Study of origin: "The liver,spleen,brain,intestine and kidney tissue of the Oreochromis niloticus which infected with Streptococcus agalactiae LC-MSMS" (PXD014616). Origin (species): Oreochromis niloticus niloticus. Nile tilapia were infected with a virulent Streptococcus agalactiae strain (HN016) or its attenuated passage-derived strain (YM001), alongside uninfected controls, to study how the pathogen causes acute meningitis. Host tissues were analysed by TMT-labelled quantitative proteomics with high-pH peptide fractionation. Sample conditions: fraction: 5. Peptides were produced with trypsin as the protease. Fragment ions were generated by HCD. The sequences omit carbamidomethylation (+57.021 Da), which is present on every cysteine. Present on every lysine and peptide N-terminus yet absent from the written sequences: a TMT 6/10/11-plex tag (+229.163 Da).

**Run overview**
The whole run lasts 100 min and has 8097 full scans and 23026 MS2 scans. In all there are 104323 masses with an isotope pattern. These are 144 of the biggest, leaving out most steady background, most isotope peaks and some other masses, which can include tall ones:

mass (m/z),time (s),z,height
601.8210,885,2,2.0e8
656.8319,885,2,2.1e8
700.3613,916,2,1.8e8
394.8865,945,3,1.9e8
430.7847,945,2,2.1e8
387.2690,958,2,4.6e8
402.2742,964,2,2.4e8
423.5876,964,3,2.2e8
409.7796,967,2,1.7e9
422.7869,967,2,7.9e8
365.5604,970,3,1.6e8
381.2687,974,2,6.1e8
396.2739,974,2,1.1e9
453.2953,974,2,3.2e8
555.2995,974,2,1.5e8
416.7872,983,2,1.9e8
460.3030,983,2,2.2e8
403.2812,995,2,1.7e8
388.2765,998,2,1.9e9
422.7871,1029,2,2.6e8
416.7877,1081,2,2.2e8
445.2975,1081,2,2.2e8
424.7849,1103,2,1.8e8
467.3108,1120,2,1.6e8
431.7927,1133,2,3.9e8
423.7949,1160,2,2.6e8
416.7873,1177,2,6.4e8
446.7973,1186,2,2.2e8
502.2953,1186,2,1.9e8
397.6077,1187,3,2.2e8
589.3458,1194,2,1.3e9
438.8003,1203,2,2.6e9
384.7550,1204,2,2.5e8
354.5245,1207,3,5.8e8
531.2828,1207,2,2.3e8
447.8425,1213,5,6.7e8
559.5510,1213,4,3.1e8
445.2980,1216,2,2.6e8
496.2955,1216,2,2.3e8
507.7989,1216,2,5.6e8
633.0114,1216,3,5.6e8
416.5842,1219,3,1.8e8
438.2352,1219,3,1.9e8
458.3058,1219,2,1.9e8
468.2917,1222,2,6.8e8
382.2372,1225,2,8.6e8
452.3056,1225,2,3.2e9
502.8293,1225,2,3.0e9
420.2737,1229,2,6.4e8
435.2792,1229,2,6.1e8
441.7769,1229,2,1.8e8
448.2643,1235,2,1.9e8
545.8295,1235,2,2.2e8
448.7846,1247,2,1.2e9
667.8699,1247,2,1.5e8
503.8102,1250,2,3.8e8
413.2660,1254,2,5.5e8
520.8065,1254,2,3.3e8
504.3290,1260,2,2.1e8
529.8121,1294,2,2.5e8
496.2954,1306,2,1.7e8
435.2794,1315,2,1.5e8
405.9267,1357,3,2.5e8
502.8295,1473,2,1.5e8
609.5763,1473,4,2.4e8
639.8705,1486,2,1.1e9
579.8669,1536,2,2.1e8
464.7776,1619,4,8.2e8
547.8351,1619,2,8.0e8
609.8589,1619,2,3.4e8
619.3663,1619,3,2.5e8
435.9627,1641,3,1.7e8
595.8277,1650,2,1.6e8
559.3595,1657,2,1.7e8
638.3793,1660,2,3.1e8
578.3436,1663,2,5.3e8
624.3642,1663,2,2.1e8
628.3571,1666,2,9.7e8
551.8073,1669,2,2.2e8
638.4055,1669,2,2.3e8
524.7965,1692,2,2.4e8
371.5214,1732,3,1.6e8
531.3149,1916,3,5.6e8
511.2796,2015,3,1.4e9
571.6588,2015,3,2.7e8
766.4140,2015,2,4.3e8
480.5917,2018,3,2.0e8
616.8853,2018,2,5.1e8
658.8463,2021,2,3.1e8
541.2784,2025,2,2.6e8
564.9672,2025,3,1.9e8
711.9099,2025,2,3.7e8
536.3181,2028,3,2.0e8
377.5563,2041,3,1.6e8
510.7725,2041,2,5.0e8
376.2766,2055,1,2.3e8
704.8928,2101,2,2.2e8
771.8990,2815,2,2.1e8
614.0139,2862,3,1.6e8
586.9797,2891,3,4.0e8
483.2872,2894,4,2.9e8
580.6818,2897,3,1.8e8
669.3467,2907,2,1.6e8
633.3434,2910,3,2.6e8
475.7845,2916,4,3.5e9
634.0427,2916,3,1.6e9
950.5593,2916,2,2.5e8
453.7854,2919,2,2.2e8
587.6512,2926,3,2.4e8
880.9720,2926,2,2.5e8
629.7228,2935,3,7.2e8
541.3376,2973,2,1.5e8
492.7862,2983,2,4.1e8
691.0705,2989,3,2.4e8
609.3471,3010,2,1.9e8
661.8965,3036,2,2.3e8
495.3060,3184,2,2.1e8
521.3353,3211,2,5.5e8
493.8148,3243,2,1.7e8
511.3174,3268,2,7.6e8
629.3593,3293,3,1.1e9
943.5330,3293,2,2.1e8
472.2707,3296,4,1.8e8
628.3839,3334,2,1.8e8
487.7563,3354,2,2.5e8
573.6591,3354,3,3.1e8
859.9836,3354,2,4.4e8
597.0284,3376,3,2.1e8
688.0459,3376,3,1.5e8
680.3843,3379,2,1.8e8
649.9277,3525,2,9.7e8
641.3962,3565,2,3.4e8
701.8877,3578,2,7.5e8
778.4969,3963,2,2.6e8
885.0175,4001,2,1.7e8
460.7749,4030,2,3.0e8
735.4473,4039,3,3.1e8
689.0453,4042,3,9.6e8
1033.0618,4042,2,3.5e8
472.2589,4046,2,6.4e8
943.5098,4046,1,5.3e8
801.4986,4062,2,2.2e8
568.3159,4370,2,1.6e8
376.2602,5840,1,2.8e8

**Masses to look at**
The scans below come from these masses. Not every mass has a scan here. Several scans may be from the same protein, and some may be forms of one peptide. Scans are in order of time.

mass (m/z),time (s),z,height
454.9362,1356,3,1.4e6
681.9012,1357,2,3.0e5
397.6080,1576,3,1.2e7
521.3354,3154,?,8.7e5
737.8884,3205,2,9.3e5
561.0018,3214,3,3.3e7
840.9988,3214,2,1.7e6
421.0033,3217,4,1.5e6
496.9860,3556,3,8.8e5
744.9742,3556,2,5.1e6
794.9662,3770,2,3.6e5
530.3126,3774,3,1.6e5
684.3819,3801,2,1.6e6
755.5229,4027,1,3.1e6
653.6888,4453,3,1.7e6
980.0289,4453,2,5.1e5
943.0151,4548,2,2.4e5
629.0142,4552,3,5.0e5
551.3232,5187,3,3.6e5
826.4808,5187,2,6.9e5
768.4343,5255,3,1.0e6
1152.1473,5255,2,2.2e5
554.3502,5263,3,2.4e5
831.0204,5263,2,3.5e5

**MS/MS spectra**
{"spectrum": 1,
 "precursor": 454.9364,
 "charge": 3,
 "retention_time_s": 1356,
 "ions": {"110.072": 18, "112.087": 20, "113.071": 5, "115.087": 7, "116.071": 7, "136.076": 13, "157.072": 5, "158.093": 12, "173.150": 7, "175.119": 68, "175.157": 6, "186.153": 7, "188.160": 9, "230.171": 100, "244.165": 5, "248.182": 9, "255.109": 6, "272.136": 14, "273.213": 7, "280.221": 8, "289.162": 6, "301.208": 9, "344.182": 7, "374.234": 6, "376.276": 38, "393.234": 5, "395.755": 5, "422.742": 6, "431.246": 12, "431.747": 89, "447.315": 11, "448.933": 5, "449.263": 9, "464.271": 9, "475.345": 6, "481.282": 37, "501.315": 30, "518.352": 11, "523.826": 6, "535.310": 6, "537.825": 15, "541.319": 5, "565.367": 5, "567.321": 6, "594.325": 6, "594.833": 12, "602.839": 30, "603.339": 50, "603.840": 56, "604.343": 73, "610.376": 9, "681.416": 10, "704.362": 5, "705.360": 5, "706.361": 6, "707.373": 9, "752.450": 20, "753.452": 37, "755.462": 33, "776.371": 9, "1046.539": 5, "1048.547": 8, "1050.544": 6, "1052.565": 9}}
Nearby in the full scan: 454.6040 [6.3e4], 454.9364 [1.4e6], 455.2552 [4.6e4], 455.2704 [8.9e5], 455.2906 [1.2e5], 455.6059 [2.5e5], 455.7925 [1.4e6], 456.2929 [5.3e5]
Labelled peaks:
175.119 → y1+
289.162 → y2+
501.315 → y4+
776.371 → y6+
374.234 → b2++
431.747 → b3++
481.282 → b4++
537.825 → b5++
158.093 → y1-NH3+
272.136 → y2-NH3+
422.742 → b3-H2O++
448.933 → parent-H2O+++
449.263 → parent-NH3+++
112.087 → imm. R-NH3
230.171 → tag ion
Potential peptides:
- KCDVINR (prob. 99%)

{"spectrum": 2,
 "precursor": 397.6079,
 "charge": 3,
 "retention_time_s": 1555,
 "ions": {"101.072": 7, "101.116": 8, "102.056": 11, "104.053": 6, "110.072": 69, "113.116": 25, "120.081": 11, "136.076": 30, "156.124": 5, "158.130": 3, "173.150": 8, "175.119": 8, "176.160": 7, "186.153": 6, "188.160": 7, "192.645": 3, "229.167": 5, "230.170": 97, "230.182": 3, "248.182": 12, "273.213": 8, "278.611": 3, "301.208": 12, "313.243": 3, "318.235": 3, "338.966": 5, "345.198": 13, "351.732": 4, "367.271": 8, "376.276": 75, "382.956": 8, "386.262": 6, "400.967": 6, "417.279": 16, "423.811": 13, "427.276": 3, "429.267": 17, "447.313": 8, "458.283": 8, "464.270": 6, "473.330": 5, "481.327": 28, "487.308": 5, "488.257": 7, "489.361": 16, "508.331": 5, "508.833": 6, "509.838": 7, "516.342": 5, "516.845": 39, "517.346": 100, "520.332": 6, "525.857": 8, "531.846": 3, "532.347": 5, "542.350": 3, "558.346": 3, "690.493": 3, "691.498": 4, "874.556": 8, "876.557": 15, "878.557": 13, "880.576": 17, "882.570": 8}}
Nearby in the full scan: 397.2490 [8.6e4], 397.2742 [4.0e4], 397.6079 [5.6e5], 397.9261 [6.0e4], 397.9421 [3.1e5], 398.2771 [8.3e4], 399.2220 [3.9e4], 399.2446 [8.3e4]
Labelled peaks: -
Potential peptides: no peptide assigned

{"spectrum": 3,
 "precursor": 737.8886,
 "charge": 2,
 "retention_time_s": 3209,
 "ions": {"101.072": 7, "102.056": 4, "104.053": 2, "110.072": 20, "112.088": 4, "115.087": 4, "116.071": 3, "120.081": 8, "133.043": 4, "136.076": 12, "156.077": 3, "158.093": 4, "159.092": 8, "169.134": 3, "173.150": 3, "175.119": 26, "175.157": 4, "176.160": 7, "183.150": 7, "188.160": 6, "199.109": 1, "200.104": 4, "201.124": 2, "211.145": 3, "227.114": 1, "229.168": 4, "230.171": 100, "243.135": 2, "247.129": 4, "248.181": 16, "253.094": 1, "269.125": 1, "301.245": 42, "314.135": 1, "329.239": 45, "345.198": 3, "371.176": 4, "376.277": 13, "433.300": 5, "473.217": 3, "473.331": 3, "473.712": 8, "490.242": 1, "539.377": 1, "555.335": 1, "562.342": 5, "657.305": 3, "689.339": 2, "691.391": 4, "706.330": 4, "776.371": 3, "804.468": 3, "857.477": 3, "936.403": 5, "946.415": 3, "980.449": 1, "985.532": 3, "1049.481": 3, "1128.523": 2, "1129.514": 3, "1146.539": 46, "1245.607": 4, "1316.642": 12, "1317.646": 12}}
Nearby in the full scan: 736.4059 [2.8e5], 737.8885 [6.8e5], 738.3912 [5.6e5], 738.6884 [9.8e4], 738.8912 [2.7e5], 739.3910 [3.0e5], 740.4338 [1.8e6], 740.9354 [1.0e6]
Labelled peaks:
175.119 → y1+
490.242 → y3+
689.339 → y5+
776.371 → y6+
936.403 → y7+
1049.481 → y8+
1146.539 → y9+
329.239 → b1+
539.377 → b3+
857.477 → b6+
985.532 → b7+
158.093 → y1-NH3+
473.217 → y3-NH3+
1128.523 → y9-H2O+
1129.514 → y9-NH3+
301.245 → a1+
371.176 → internal PLC
657.305 → internal PLCSAQ
101.072 → imm. Q
102.056 → imm. E
112.088 → imm. R-NH3
133.043 → imm. C(cam)
159.092 → imm. W
230.171 → tag ion
Potential peptides:
- VPLCSAQWER (prob. 99%)

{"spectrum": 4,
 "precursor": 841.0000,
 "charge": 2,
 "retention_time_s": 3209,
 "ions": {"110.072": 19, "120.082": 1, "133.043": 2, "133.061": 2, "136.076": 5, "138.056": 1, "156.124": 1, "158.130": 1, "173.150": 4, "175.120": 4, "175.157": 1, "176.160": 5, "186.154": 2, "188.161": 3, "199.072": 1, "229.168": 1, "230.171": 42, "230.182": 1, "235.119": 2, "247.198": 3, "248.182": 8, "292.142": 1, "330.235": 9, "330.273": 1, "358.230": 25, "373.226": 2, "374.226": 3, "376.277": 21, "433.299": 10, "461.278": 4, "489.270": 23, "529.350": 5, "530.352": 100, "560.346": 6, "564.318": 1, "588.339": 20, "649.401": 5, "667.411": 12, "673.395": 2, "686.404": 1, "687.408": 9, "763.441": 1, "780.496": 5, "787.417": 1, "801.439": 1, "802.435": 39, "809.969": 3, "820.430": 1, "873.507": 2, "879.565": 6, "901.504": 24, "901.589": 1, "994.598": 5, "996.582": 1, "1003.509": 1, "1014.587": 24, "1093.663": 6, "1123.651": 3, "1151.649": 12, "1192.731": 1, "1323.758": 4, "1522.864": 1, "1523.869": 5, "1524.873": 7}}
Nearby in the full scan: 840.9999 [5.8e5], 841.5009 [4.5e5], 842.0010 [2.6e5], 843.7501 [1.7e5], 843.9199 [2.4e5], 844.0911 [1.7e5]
Labelled peaks:
376.277 → y1+
433.299 → y2+
530.352 → y3+
667.411 → y4+
780.496 → y5+
879.565 → y6+
994.598 → y7+
1093.663 → y8+
1192.731 → y9+
1323.758 → y10+
358.230 → b1+
489.270 → b2+
588.339 → b3+
687.408 → b4+
802.435 → b5+
901.504 → b6+
1014.587 → b7+
1151.649 → b8+
649.401 → y4-H2O+
996.582 → b7-H2O+
330.235 → a1+
461.278 → a2+
560.346 → a3+
873.507 → a6+
1123.651 → a8+
235.119 → internal HP
292.142 → internal HPG
110.072 → imm. H
230.171 → tag ion
Potential peptides:
- QMVVDVLHPGK (prob. 99%)

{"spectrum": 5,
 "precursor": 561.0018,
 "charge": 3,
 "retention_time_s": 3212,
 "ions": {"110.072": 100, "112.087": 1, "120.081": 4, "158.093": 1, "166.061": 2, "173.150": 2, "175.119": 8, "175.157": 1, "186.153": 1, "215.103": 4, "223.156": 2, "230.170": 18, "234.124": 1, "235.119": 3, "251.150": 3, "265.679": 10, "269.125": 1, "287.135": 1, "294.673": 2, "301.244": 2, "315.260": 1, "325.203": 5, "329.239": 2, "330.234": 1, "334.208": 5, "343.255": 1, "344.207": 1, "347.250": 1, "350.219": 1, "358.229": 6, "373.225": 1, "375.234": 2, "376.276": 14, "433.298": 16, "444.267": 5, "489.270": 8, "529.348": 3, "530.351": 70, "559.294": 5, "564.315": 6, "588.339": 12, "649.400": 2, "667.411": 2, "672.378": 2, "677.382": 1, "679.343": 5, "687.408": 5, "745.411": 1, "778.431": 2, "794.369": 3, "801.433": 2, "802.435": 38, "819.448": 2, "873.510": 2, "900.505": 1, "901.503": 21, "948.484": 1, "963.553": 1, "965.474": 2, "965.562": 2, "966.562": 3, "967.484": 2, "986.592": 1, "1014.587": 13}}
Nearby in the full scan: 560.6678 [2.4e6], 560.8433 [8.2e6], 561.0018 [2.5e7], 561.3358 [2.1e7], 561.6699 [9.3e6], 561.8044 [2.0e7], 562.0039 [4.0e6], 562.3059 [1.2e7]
Same neutral mass as scan 4, at another charge and at about the same time. Shared peaks include scan 4's b4+, b5+, b6+, b7+, y1+, y2+, y3+ and y4+.
Labelled peaks:
376.276 → y1+
433.298 → y2+
530.351 → y3+
265.679 → y3++
667.411 → y4+
334.208 → y4++
358.229 → b1+
489.270 → b2+
588.339 → b3+
687.408 → b4+
802.435 → b5+
901.503 → b6+
1014.587 → b7+
649.400 → y4-H2O+
330.234 → a1+
873.510 → a6+
986.592 → a7+
215.103 → internal VD
223.156 → internal LH-CO
235.119 → internal HP
251.150 → internal LH
350.219 → internal VLH
110.072 → imm. H
230.170 → tag ion
Potential peptides:
- QMVVDVLHPGK (prob. 99%)

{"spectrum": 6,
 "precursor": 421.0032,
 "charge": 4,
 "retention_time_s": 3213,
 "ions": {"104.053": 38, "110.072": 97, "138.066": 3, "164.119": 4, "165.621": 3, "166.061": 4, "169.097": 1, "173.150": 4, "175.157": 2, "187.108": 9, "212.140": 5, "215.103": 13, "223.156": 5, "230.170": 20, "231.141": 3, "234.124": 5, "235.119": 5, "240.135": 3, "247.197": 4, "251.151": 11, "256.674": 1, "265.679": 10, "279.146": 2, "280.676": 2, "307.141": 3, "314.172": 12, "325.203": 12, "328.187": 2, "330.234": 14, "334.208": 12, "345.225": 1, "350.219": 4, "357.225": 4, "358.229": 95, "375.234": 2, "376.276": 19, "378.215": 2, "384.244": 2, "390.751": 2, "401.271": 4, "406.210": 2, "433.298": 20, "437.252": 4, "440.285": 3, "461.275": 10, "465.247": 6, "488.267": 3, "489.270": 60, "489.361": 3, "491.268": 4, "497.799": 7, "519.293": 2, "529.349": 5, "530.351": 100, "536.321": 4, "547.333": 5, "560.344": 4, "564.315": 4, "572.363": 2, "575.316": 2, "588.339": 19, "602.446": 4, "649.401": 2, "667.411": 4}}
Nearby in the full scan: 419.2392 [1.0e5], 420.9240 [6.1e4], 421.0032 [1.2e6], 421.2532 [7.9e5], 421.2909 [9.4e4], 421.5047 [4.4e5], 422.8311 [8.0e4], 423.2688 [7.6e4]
The same neutral mass as scan 5, at another charge and at about the same time. Recurring here: scan 5's b2+, b3+, y1+, y2+, y3+, y3++, y4+ and y4++.
Labelled peaks:
376.276 → y1+
433.298 → y2+
530.351 → y3+
265.679 → y3++
667.411 → y4+
334.208 → y4++
390.751 → y5++
440.285 → y6++
497.799 → y7++
547.333 → y8++
358.229 → b1+
489.270 → b2+
588.339 → b3+
649.401 → y4-H2O+
330.234 → a1+
461.275 → a2+
560.344 → a3+
187.108 → internal VD-CO
215.103 → internal VD
223.156 → internal LH-CO
235.119 → internal HP
251.151 → internal LH
314.172 → internal VVD
328.187 → internal DVL
350.219 → internal VLH
465.247 → internal DVLH
104.053 → imm. M
110.072 → imm. H
230.170 → tag ion
Potential peptides:
- QMVVDVLHPGK (prob. 99%)

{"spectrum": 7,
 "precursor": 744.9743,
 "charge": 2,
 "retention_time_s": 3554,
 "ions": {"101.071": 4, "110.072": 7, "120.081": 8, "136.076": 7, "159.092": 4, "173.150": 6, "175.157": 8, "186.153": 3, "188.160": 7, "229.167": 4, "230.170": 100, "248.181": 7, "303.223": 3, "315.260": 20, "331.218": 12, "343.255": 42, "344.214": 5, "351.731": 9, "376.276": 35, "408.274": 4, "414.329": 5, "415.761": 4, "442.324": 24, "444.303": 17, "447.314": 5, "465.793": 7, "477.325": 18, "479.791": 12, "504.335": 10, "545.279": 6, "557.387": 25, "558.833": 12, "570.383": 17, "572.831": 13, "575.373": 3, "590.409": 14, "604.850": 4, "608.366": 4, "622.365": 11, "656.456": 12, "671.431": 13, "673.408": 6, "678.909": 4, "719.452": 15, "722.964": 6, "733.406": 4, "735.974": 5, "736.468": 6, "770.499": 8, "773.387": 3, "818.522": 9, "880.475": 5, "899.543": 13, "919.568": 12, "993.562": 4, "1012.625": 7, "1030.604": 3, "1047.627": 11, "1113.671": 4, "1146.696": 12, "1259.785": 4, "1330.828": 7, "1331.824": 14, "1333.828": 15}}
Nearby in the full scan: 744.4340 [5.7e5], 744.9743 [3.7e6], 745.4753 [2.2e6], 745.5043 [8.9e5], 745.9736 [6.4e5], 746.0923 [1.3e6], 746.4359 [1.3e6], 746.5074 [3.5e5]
Labelled peaks:
376.276 → y1+
477.325 → y2+
590.409 → y3+
719.452 → y4+
818.522 → y5+
919.568 → y6+
1047.627 → y7+
1146.696 → y8+
343.255 → b1+
442.324 → b2+
570.383 → b3+
671.431 → b4+
770.499 → b5+
899.543 → b6+
1012.625 → b7+
1113.671 → b8+
1030.604 → y7-NH3+
315.260 → a1+
414.329 → a2+
735.974 → parent-H2O++
736.468 → parent-NH3++
101.071 → imm. Q
230.170 → tag ion
Potential peptides:
- LVQTVELTK (prob. 99%)

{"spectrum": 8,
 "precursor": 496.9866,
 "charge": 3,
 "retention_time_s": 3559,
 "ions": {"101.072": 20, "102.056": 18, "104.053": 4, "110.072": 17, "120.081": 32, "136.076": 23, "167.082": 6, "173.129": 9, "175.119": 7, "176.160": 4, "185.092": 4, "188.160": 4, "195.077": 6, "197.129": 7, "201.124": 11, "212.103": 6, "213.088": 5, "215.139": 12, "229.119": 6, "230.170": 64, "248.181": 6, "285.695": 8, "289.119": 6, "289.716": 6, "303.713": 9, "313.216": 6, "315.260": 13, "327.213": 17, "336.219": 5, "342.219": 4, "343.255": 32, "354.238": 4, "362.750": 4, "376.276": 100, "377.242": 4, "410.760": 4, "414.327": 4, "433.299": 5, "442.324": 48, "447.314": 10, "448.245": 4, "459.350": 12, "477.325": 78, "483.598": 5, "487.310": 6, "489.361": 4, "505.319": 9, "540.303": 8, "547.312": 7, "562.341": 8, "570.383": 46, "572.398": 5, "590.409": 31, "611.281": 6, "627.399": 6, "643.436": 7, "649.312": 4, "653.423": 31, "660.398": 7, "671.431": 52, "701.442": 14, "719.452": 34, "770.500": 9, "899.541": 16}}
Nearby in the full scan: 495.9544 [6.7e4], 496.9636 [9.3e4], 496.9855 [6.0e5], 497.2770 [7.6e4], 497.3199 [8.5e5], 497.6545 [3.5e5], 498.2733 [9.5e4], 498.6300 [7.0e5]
Same neutral mass as scan 7, at another charge and at about the same time. Recurring here: that scan's b3+, b4+, b5+, b6+, y1+, y2+, y3+ and y4+.
Labelled peaks:
376.276 → y1+
477.325 → y2+
590.409 → y3+
719.452 → y4+
343.255 → b1+
442.324 → b2+
570.383 → b3+
671.431 → b4+
770.500 → b5+
899.541 → b6+
572.398 → y3-H2O+
701.442 → y4-H2O+
653.423 → b4-H2O+
315.260 → a1+
414.327 → a2+
643.436 → a4+
173.129 → internal TV-CO
197.129 → internal LT-H2O
201.124 → internal TV
215.139 → internal LT
229.119 → internal VE
101.072 → imm. Q
102.056 → imm. E
230.170 → tag ion
Potential peptides:
- LVQTVELTK (prob. 99%)

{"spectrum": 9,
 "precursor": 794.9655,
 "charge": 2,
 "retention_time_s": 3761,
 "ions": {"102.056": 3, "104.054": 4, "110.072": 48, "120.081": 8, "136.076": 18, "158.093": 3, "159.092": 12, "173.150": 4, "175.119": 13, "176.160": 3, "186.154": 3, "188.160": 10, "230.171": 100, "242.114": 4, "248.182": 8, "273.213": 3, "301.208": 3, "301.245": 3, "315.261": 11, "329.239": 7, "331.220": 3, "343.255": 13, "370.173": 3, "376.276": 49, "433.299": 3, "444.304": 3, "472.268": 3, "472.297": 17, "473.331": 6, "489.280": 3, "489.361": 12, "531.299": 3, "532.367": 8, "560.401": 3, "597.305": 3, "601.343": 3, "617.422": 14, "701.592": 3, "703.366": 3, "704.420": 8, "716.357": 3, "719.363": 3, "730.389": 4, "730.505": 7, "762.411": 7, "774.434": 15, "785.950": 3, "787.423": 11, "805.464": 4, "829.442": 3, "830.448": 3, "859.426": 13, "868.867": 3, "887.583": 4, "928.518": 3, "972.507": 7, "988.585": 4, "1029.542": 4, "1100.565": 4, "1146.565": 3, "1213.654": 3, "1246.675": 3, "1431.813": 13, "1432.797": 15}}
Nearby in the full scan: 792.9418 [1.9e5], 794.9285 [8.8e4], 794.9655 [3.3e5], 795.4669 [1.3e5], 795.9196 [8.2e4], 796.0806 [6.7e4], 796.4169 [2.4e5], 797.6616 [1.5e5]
Labelled peaks:
376.276 → y1+
489.361 → y2+
560.401 → y3+
617.422 → y4+
730.505 → y5+
988.585 → y7+
1246.675 → y9+
343.255 → b1+
472.297 → b2+
601.343 → b3+
730.389 → b4+
859.426 → b5+
972.507 → b6+
1029.542 → b7+
1100.565 → b8+
1213.654 → b9+
315.261 → a1+
444.304 → a2+
785.950 → parent-H2O++
102.056 → imm. E
230.171 → tag ion
Potential peptides:
- LEEEELGALK (prob. 99%)

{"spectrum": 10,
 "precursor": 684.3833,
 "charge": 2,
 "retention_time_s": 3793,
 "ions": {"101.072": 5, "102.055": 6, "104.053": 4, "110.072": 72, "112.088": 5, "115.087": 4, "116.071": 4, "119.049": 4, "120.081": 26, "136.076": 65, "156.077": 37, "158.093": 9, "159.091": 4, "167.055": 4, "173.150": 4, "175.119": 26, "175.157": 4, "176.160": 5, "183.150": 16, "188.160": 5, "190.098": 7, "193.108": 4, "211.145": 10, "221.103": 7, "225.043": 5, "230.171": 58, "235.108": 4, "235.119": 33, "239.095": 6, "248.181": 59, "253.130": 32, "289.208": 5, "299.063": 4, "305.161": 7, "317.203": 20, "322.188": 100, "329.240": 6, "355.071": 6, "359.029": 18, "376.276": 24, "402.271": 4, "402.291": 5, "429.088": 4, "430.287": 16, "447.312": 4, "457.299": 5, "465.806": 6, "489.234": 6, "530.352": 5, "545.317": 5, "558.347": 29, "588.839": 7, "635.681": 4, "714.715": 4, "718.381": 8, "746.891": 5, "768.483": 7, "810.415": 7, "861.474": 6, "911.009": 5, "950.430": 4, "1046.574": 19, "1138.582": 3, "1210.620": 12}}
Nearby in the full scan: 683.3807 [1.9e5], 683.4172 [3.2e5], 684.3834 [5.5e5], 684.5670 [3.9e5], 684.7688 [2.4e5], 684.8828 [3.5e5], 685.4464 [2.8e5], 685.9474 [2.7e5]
Labelled peaks:
175.119 → y1+
322.188 → y2+
810.415 → y6+
317.203 → b1+
430.287 → b2+
558.347 → b3+
768.483 → b5+
1046.574 → b7+
158.093 → y1-NH3+
305.161 → y2-NH3+
289.208 → a1+
402.291 → a2+
530.352 → a3+
489.234 → internal PLYD
101.072 → imm. Q
112.088 → imm. R-NH3
120.081 → imm. F
136.076 → imm. Y
230.171 → tag ion
Potential peptides:
- SIQPLYDFR (prob. 99%)

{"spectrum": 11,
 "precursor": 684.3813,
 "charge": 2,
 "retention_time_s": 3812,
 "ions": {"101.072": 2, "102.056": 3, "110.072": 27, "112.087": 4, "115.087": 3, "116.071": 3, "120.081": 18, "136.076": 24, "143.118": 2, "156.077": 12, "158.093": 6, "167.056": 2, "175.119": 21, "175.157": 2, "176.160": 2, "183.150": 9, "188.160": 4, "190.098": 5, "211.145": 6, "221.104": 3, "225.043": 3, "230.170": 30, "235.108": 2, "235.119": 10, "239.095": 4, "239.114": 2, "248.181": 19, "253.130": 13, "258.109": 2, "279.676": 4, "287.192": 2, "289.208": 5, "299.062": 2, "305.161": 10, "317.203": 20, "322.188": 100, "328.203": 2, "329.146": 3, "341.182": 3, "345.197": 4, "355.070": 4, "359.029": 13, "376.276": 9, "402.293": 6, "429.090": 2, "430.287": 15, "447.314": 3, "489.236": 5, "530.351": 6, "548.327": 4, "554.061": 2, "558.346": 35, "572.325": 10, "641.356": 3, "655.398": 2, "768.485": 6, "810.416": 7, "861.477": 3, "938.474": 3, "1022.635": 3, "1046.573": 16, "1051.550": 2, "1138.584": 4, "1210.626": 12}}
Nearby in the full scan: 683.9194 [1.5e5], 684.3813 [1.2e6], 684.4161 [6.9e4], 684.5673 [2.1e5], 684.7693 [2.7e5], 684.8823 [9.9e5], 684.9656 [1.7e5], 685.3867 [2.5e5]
Same precursor as scan 10 and at about the same time. Recurring here: scan 10's b1+, b2+, b3+, b5+, b7+, y1+, y2+ and y6+.
Labelled peaks:
175.119 → y1+
322.188 → y2+
810.416 → y6+
938.474 → y7+
1051.550 → y8+
317.203 → b1+
430.287 → b2+
558.346 → b3+
655.398 → b4+
768.485 → b5+
1046.573 → b7+
158.093 → y1-NH3+
305.161 → y2-NH3+
289.208 → a1+
402.293 → a2+
530.351 → a3+
183.150 → internal PL-CO
211.145 → internal PL
489.236 → internal PLYD
101.072 → imm. Q
112.087 → imm. R-NH3
120.081 → imm. F
136.076 → imm. Y
230.170 → tag ion
Potential peptides:
- SIQPLYDFR (prob. 99%)

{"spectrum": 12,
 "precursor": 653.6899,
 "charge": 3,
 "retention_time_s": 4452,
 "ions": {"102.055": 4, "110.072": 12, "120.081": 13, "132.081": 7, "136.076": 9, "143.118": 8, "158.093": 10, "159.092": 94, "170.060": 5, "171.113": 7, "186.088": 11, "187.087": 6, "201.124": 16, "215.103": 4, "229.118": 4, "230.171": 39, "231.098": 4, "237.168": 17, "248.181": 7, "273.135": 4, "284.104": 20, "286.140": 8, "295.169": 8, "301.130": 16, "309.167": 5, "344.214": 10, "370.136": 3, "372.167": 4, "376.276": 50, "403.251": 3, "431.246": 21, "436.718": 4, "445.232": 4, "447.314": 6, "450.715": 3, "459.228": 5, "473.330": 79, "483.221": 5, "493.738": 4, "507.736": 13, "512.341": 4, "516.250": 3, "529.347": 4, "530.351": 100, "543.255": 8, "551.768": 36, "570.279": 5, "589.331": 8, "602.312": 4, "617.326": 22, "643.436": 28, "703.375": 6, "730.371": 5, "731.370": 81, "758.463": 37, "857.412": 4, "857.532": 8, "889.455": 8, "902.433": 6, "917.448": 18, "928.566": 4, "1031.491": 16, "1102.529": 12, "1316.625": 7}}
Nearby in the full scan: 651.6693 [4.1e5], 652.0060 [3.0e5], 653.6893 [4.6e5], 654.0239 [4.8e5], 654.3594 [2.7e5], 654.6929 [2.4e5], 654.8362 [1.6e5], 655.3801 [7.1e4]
Labelled peaks:
376.276 → y1+
473.330 → y2+
237.168 → y2++
530.351 → y3+
643.436 → y4+
758.463 → y5+
857.532 → y6+
928.566 → y7+
344.214 → b1+
431.246 → b2+
617.326 → b3+
731.370 → b4+
917.448 → b5+
1031.491 → b6+
1102.529 → b7+
1316.625 → b9+
512.341 → y3-H2O+
403.251 → a2+
589.331 → a3+
703.375 → a4+
889.455 → a5+
143.118 → internal AV-CO
158.093 → internal NA-CO
171.113 → internal AV
186.088 → internal NA
201.124 → internal DI-CO
215.103 → internal VD
229.118 → internal DI
273.135 → internal WN-CO
286.140 → internal AVD
301.130 → internal WN
372.167 → internal WNA
159.092 → imm. W
230.171 → tag ion
Potential peptides:
- NSWNWNAVDIGPK (prob. 99%)

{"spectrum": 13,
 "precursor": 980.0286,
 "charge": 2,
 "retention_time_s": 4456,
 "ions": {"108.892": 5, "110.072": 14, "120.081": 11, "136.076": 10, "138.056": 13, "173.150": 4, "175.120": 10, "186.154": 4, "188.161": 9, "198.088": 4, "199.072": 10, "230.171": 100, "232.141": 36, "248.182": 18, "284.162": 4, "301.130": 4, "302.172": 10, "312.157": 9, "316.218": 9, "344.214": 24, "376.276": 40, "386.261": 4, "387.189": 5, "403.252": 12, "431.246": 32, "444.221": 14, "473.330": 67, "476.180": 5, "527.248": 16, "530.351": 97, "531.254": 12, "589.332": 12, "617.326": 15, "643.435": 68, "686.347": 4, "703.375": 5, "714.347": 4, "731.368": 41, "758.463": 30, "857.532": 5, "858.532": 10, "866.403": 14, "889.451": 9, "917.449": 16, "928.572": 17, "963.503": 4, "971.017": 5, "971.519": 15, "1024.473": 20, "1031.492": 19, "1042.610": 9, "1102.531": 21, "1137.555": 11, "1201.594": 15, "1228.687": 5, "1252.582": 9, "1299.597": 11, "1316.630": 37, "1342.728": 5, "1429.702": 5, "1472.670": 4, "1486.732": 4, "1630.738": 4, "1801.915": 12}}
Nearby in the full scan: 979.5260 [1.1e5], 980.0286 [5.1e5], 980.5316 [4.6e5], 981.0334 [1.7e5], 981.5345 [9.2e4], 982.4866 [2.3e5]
The same neutral mass as scan 12, at another charge and at about the same time. The peaks in common include that scan's b9+, y1+, y2+, y3+, y4+, y5+, y6+ and y7+.
Labelled peaks:
376.276 → y1+
473.330 → y2+
530.351 → y3+
643.435 → y4+
758.463 → y5+
857.532 → y6+
928.572 → y7+
1042.610 → y8+
1228.687 → y9+
1342.728 → y10+
344.214 → b1+
431.246 → b2+
617.326 → b3+
731.368 → b4+
917.449 → b5+
1031.492 → b6+
1102.531 → b7+
1201.594 → b8+
1316.630 → b9+
1429.702 → b10+
1486.732 → b11+
714.347 → b4-NH3+
1299.597 → b9-NH3+
316.218 → a1+
403.252 → a2+
589.332 → a3+
703.375 → a4+
889.451 → a5+
971.017 → parent-H2O++
971.519 → parent-NH3++
301.130 → internal WN
230.171 → tag ion
Potential peptides:
- NSWNWNAVDIGPK (prob. 99%)

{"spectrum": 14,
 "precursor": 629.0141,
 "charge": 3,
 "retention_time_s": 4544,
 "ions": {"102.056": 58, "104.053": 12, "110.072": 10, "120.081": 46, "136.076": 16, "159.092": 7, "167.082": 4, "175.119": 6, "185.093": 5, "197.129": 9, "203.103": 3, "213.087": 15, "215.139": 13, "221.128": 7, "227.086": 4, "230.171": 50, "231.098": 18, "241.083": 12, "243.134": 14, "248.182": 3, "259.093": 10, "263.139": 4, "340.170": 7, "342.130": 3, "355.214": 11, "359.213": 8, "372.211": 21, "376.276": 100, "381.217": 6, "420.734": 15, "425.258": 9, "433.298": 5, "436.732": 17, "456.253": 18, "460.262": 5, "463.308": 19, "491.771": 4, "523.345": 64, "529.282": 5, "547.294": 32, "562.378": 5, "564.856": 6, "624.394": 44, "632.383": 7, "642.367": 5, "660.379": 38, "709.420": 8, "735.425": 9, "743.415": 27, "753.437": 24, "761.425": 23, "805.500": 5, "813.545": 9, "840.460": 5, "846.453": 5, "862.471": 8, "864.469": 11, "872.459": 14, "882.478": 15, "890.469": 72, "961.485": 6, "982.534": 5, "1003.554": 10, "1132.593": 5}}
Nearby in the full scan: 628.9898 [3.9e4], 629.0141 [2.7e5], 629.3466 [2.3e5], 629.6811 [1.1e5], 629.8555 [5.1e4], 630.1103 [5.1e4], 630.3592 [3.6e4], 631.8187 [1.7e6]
Labelled peaks:
376.276 → y1+
523.345 → y2+
624.394 → y3+
753.437 → y4+
882.478 → y5+
359.213 → b1+
460.262 → b2+
547.294 → b3+
660.379 → b4+
761.425 → b5+
890.469 → b6+
1003.554 → b7+
1132.593 → b8+
735.425 → y4-H2O+
864.469 → y5-H2O+
529.282 → b3-H2O+
642.367 → b4-H2O+
743.415 → b5-H2O+
872.459 → b6-H2O+
632.383 → a4+
862.471 → a6+
197.129 → internal IT-H2O
203.103 → internal TE-CO
213.087 → internal TE-H2O
215.139 → internal IT
231.098 → internal TE
241.083 → internal EE-H2O
243.134 → internal EI
259.093 → internal EE
102.056 → imm. E
120.081 → imm. F
230.171 → tag ion
Potential peptides:
- ETSITEIEETFK (prob. 99%)

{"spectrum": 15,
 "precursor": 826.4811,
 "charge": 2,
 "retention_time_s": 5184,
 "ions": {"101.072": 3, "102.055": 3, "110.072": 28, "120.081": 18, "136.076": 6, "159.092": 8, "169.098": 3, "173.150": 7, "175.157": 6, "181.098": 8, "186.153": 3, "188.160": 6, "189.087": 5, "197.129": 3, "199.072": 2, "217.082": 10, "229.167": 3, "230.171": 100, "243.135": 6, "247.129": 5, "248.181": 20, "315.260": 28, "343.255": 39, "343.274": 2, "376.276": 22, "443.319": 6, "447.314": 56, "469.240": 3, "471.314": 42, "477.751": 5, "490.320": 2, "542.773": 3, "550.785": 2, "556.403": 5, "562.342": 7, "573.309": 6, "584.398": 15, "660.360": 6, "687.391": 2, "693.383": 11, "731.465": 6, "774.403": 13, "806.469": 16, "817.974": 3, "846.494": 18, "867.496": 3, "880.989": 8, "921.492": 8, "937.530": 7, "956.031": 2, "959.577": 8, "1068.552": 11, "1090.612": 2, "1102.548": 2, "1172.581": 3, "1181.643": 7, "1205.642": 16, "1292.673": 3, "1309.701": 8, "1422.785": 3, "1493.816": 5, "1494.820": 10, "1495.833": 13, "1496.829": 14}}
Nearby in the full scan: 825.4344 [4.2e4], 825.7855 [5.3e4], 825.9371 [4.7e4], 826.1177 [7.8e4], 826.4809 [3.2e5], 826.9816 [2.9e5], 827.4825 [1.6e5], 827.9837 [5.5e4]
Labelled peaks:
376.276 → y1+
447.314 → y2+
562.342 → y3+
693.383 → y4+
806.469 → y5+
921.492 → y6+
1068.552 → y7+
1181.643 → y8+
1309.701 → y9+
343.255 → b1+
471.314 → b2+
584.398 → b3+
731.465 → b4+
846.494 → b5+
959.577 → b6+
1090.612 → b7+
1205.642 → b8+
1292.673 → y9-NH3+
315.260 → a1+
443.319 → a2+
556.403 → a3+
817.974 → parent-NH3++
101.072 → imm. Q
120.081 → imm. F
230.171 → tag ion
Potential peptides:
- IQIFDLMDAK (prob. 99%)

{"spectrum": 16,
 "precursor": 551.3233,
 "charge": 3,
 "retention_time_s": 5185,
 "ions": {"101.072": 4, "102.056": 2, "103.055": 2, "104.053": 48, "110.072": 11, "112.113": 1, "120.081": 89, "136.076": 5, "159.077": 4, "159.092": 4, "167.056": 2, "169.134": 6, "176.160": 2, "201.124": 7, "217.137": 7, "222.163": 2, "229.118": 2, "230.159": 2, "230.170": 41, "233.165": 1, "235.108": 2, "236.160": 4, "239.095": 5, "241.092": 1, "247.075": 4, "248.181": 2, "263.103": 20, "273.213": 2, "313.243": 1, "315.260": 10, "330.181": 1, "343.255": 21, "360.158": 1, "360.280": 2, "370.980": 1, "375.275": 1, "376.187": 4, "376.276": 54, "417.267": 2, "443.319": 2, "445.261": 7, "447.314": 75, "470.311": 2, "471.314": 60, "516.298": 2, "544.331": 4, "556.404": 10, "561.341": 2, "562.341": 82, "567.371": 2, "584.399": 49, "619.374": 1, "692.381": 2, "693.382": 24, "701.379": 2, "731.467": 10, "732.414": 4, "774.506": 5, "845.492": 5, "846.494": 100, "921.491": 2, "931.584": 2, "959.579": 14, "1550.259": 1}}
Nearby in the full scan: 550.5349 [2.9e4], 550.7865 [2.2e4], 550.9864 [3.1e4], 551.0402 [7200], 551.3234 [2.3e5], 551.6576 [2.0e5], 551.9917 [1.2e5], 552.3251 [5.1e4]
The same neutral mass as scan 15, at another charge and at about the same time. Recurring here: that scan's b4+, b5+, b6+, y1+, y2+, y3+, y4+ and y6+.
Labelled peaks:
376.276 → y1+
447.314 → y2+
562.341 → y3+
693.382 → y4+
921.491 → y6+
343.255 → b1+
471.314 → b2+
584.399 → b3+
731.467 → b4+
846.494 → b5+
959.579 → b6+
544.331 → y3-H2O+
567.371 → b3-NH3+
315.260 → a1+
443.319 → a2+
556.404 → a3+
931.584 → a6+
201.124 → internal DL-CO
229.118 → internal DL
235.108 → internal FD-CO
247.075 → internal MD
263.103 → internal FD
360.158 → internal DLM
376.187 → internal IFD
101.072 → imm. Q
104.053 → imm. M
120.081 → imm. F
230.170 → tag ion
Potential peptides:
- IQIFDLMDAK (prob. 99%)

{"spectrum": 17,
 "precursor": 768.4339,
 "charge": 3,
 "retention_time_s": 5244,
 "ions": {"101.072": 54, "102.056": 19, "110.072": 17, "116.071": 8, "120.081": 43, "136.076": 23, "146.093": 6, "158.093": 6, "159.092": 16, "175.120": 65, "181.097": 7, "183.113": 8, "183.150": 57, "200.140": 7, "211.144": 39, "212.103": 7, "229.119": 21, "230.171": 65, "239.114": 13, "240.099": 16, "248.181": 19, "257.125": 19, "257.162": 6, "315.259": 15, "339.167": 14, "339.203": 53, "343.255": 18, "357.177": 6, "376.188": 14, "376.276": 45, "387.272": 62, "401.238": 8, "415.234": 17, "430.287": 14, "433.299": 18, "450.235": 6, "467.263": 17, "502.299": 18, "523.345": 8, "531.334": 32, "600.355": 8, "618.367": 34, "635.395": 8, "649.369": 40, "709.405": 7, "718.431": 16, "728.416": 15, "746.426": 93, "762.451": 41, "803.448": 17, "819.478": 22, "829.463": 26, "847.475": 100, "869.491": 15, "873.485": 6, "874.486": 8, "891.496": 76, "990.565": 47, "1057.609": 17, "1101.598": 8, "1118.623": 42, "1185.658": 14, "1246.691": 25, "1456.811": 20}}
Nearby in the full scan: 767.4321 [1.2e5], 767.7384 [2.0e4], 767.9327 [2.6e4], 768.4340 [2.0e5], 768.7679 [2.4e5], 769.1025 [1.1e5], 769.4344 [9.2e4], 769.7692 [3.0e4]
Labelled peaks:
175.120 → y1+
387.272 → y3+
502.299 → y4+
649.369 → y5+
762.451 → y6+
891.496 → y7+
990.565 → y8+
1118.623 → y9+
1246.691 → y10+
1456.811 → y12+
343.255 → b1+
430.287 → b2+
531.334 → b3+
618.367 → b4+
746.426 → b5+
847.475 → b6+
1057.609 → b8+
158.093 → y1-NH3+
257.162 → y2-NH3+
873.485 → y7-H2O+
1101.598 → y9-NH3+
600.355 → b4-H2O+
728.416 → b5-H2O+
829.463 → b6-H2O+
315.259 → a1+
718.431 → a5+
819.478 → a6+
183.150 → internal PL-CO
211.144 → internal PL
229.119 → internal VE
257.125 → internal QQ
339.167 → internal QVE-H2O
339.203 → internal PLQ
357.177 → internal QVE
376.188 → internal LFD
467.263 → internal PLQQ
101.072 → imm. Q
102.056 → imm. E
120.081 → imm. F
230.171 → tag ion
Potential peptides:
- LSTSQTPLQQVELFDLVR (prob. 99%)

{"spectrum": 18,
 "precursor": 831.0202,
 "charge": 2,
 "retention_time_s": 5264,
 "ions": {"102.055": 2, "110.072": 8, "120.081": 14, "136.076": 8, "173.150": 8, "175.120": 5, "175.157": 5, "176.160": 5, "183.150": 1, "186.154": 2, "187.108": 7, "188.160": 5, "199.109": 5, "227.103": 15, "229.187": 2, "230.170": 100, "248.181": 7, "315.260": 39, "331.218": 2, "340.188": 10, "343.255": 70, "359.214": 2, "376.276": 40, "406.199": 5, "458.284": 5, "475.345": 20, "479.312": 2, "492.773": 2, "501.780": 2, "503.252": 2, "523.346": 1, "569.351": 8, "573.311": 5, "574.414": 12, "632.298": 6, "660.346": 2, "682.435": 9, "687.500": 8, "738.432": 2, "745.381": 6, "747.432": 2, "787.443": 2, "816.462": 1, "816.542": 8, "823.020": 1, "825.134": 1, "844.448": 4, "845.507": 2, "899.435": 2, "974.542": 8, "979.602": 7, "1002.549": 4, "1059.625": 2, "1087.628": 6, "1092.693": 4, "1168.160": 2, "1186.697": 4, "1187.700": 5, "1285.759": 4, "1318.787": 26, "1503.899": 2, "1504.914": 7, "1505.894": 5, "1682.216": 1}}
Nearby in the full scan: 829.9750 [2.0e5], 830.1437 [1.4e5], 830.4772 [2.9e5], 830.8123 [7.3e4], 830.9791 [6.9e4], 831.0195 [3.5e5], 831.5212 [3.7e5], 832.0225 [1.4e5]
Labelled peaks:
376.276 → y1+
475.345 → y2+
574.414 → y3+
687.500 → y4+
816.542 → y5+
979.602 → y6+
1092.693 → y7+
1318.787 → y9+
343.255 → b1+
569.351 → b3+
682.435 → b4+
845.507 → b5+
974.542 → b6+
1087.628 → b7+
1186.697 → b8+
1285.759 → b9+
315.260 → a1+
1059.625 → a7+
199.109 → internal PE-CO
227.103 → internal PE
340.188 → internal PEL
406.199 → internal ELY
503.252 → internal PELY
632.298 → internal PELYE
745.381 → internal PELYEL
102.055 → imm. E
136.076 → imm. Y
230.170 → tag ion
1187.700 → b8+ M+1
Potential peptides:
- LPELYELVVK (prob. 99%)

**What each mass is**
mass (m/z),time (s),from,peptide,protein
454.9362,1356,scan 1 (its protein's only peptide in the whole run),KCDVINR,IAH1 (rests on one peptide)
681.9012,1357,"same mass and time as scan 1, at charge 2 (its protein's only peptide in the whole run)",KCDVINR,IAH1 (rests on one peptide)
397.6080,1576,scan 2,no label,-
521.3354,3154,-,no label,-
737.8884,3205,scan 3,VPLCSAQWER,CPT1A
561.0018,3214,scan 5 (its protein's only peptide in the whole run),QMVVDVLHPGK,RPS24 (rests on one peptide)
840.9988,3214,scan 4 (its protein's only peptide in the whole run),QMVVDVLHPGK,RPS24 (rests on one peptide)
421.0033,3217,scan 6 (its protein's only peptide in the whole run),QMVVDVLHPGK,RPS24 (rests on one peptide)
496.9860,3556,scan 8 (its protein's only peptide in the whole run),LVQTVELTK,GMFB (rests on one peptide)
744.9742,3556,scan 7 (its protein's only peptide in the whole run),LVQTVELTK,GMFB (rests on one peptide)
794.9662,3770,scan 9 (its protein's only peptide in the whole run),LEEEELGALK,TRMT2A (rests on one peptide)
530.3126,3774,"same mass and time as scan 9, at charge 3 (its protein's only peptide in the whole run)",LEEEELGALK,TRMT2A (rests on one peptide)
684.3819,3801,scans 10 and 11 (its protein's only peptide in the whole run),SIQPLYDFR,alox12 (rests on one peptide)
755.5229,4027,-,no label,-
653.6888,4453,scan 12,NSWNWNAVDIGPK,FUCA2
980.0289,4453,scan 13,NSWNWNAVDIGPK,FUCA2
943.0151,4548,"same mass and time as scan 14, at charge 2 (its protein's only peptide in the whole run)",ETSITEIEETFK,ATP6V1F (rests on one peptide)
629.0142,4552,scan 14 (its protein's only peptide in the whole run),ETSITEIEETFK,ATP6V1F (rests on one peptide)
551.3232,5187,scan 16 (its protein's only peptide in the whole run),IQIFDLMDAK,NEK7 (rests on one peptide)
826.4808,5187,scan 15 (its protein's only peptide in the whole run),IQIFDLMDAK,NEK7 (rests on one peptide)
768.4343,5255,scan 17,LSTSQTPLQQVELFDLVR,CPT1A
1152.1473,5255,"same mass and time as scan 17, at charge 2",LSTSQTPLQQVELFDLVR,CPT1A
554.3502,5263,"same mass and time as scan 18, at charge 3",LPELYELVVK,FUCA2
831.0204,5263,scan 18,LPELYELVVK,FUCA2

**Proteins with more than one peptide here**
- Scans 3 and 17: 2 peptides of carnitine O-palmitoyltransferase (CPT1A, I3KAU8). These scans cover residues 302-311 and 684-701 of its 804 residues.
- Scans 12, 13 and 18: 2 peptides of Alpha-L-fucosidase (FUCA2, I3IVT2). These scans cover residues 135-147 and 199-208 of its 454 residues.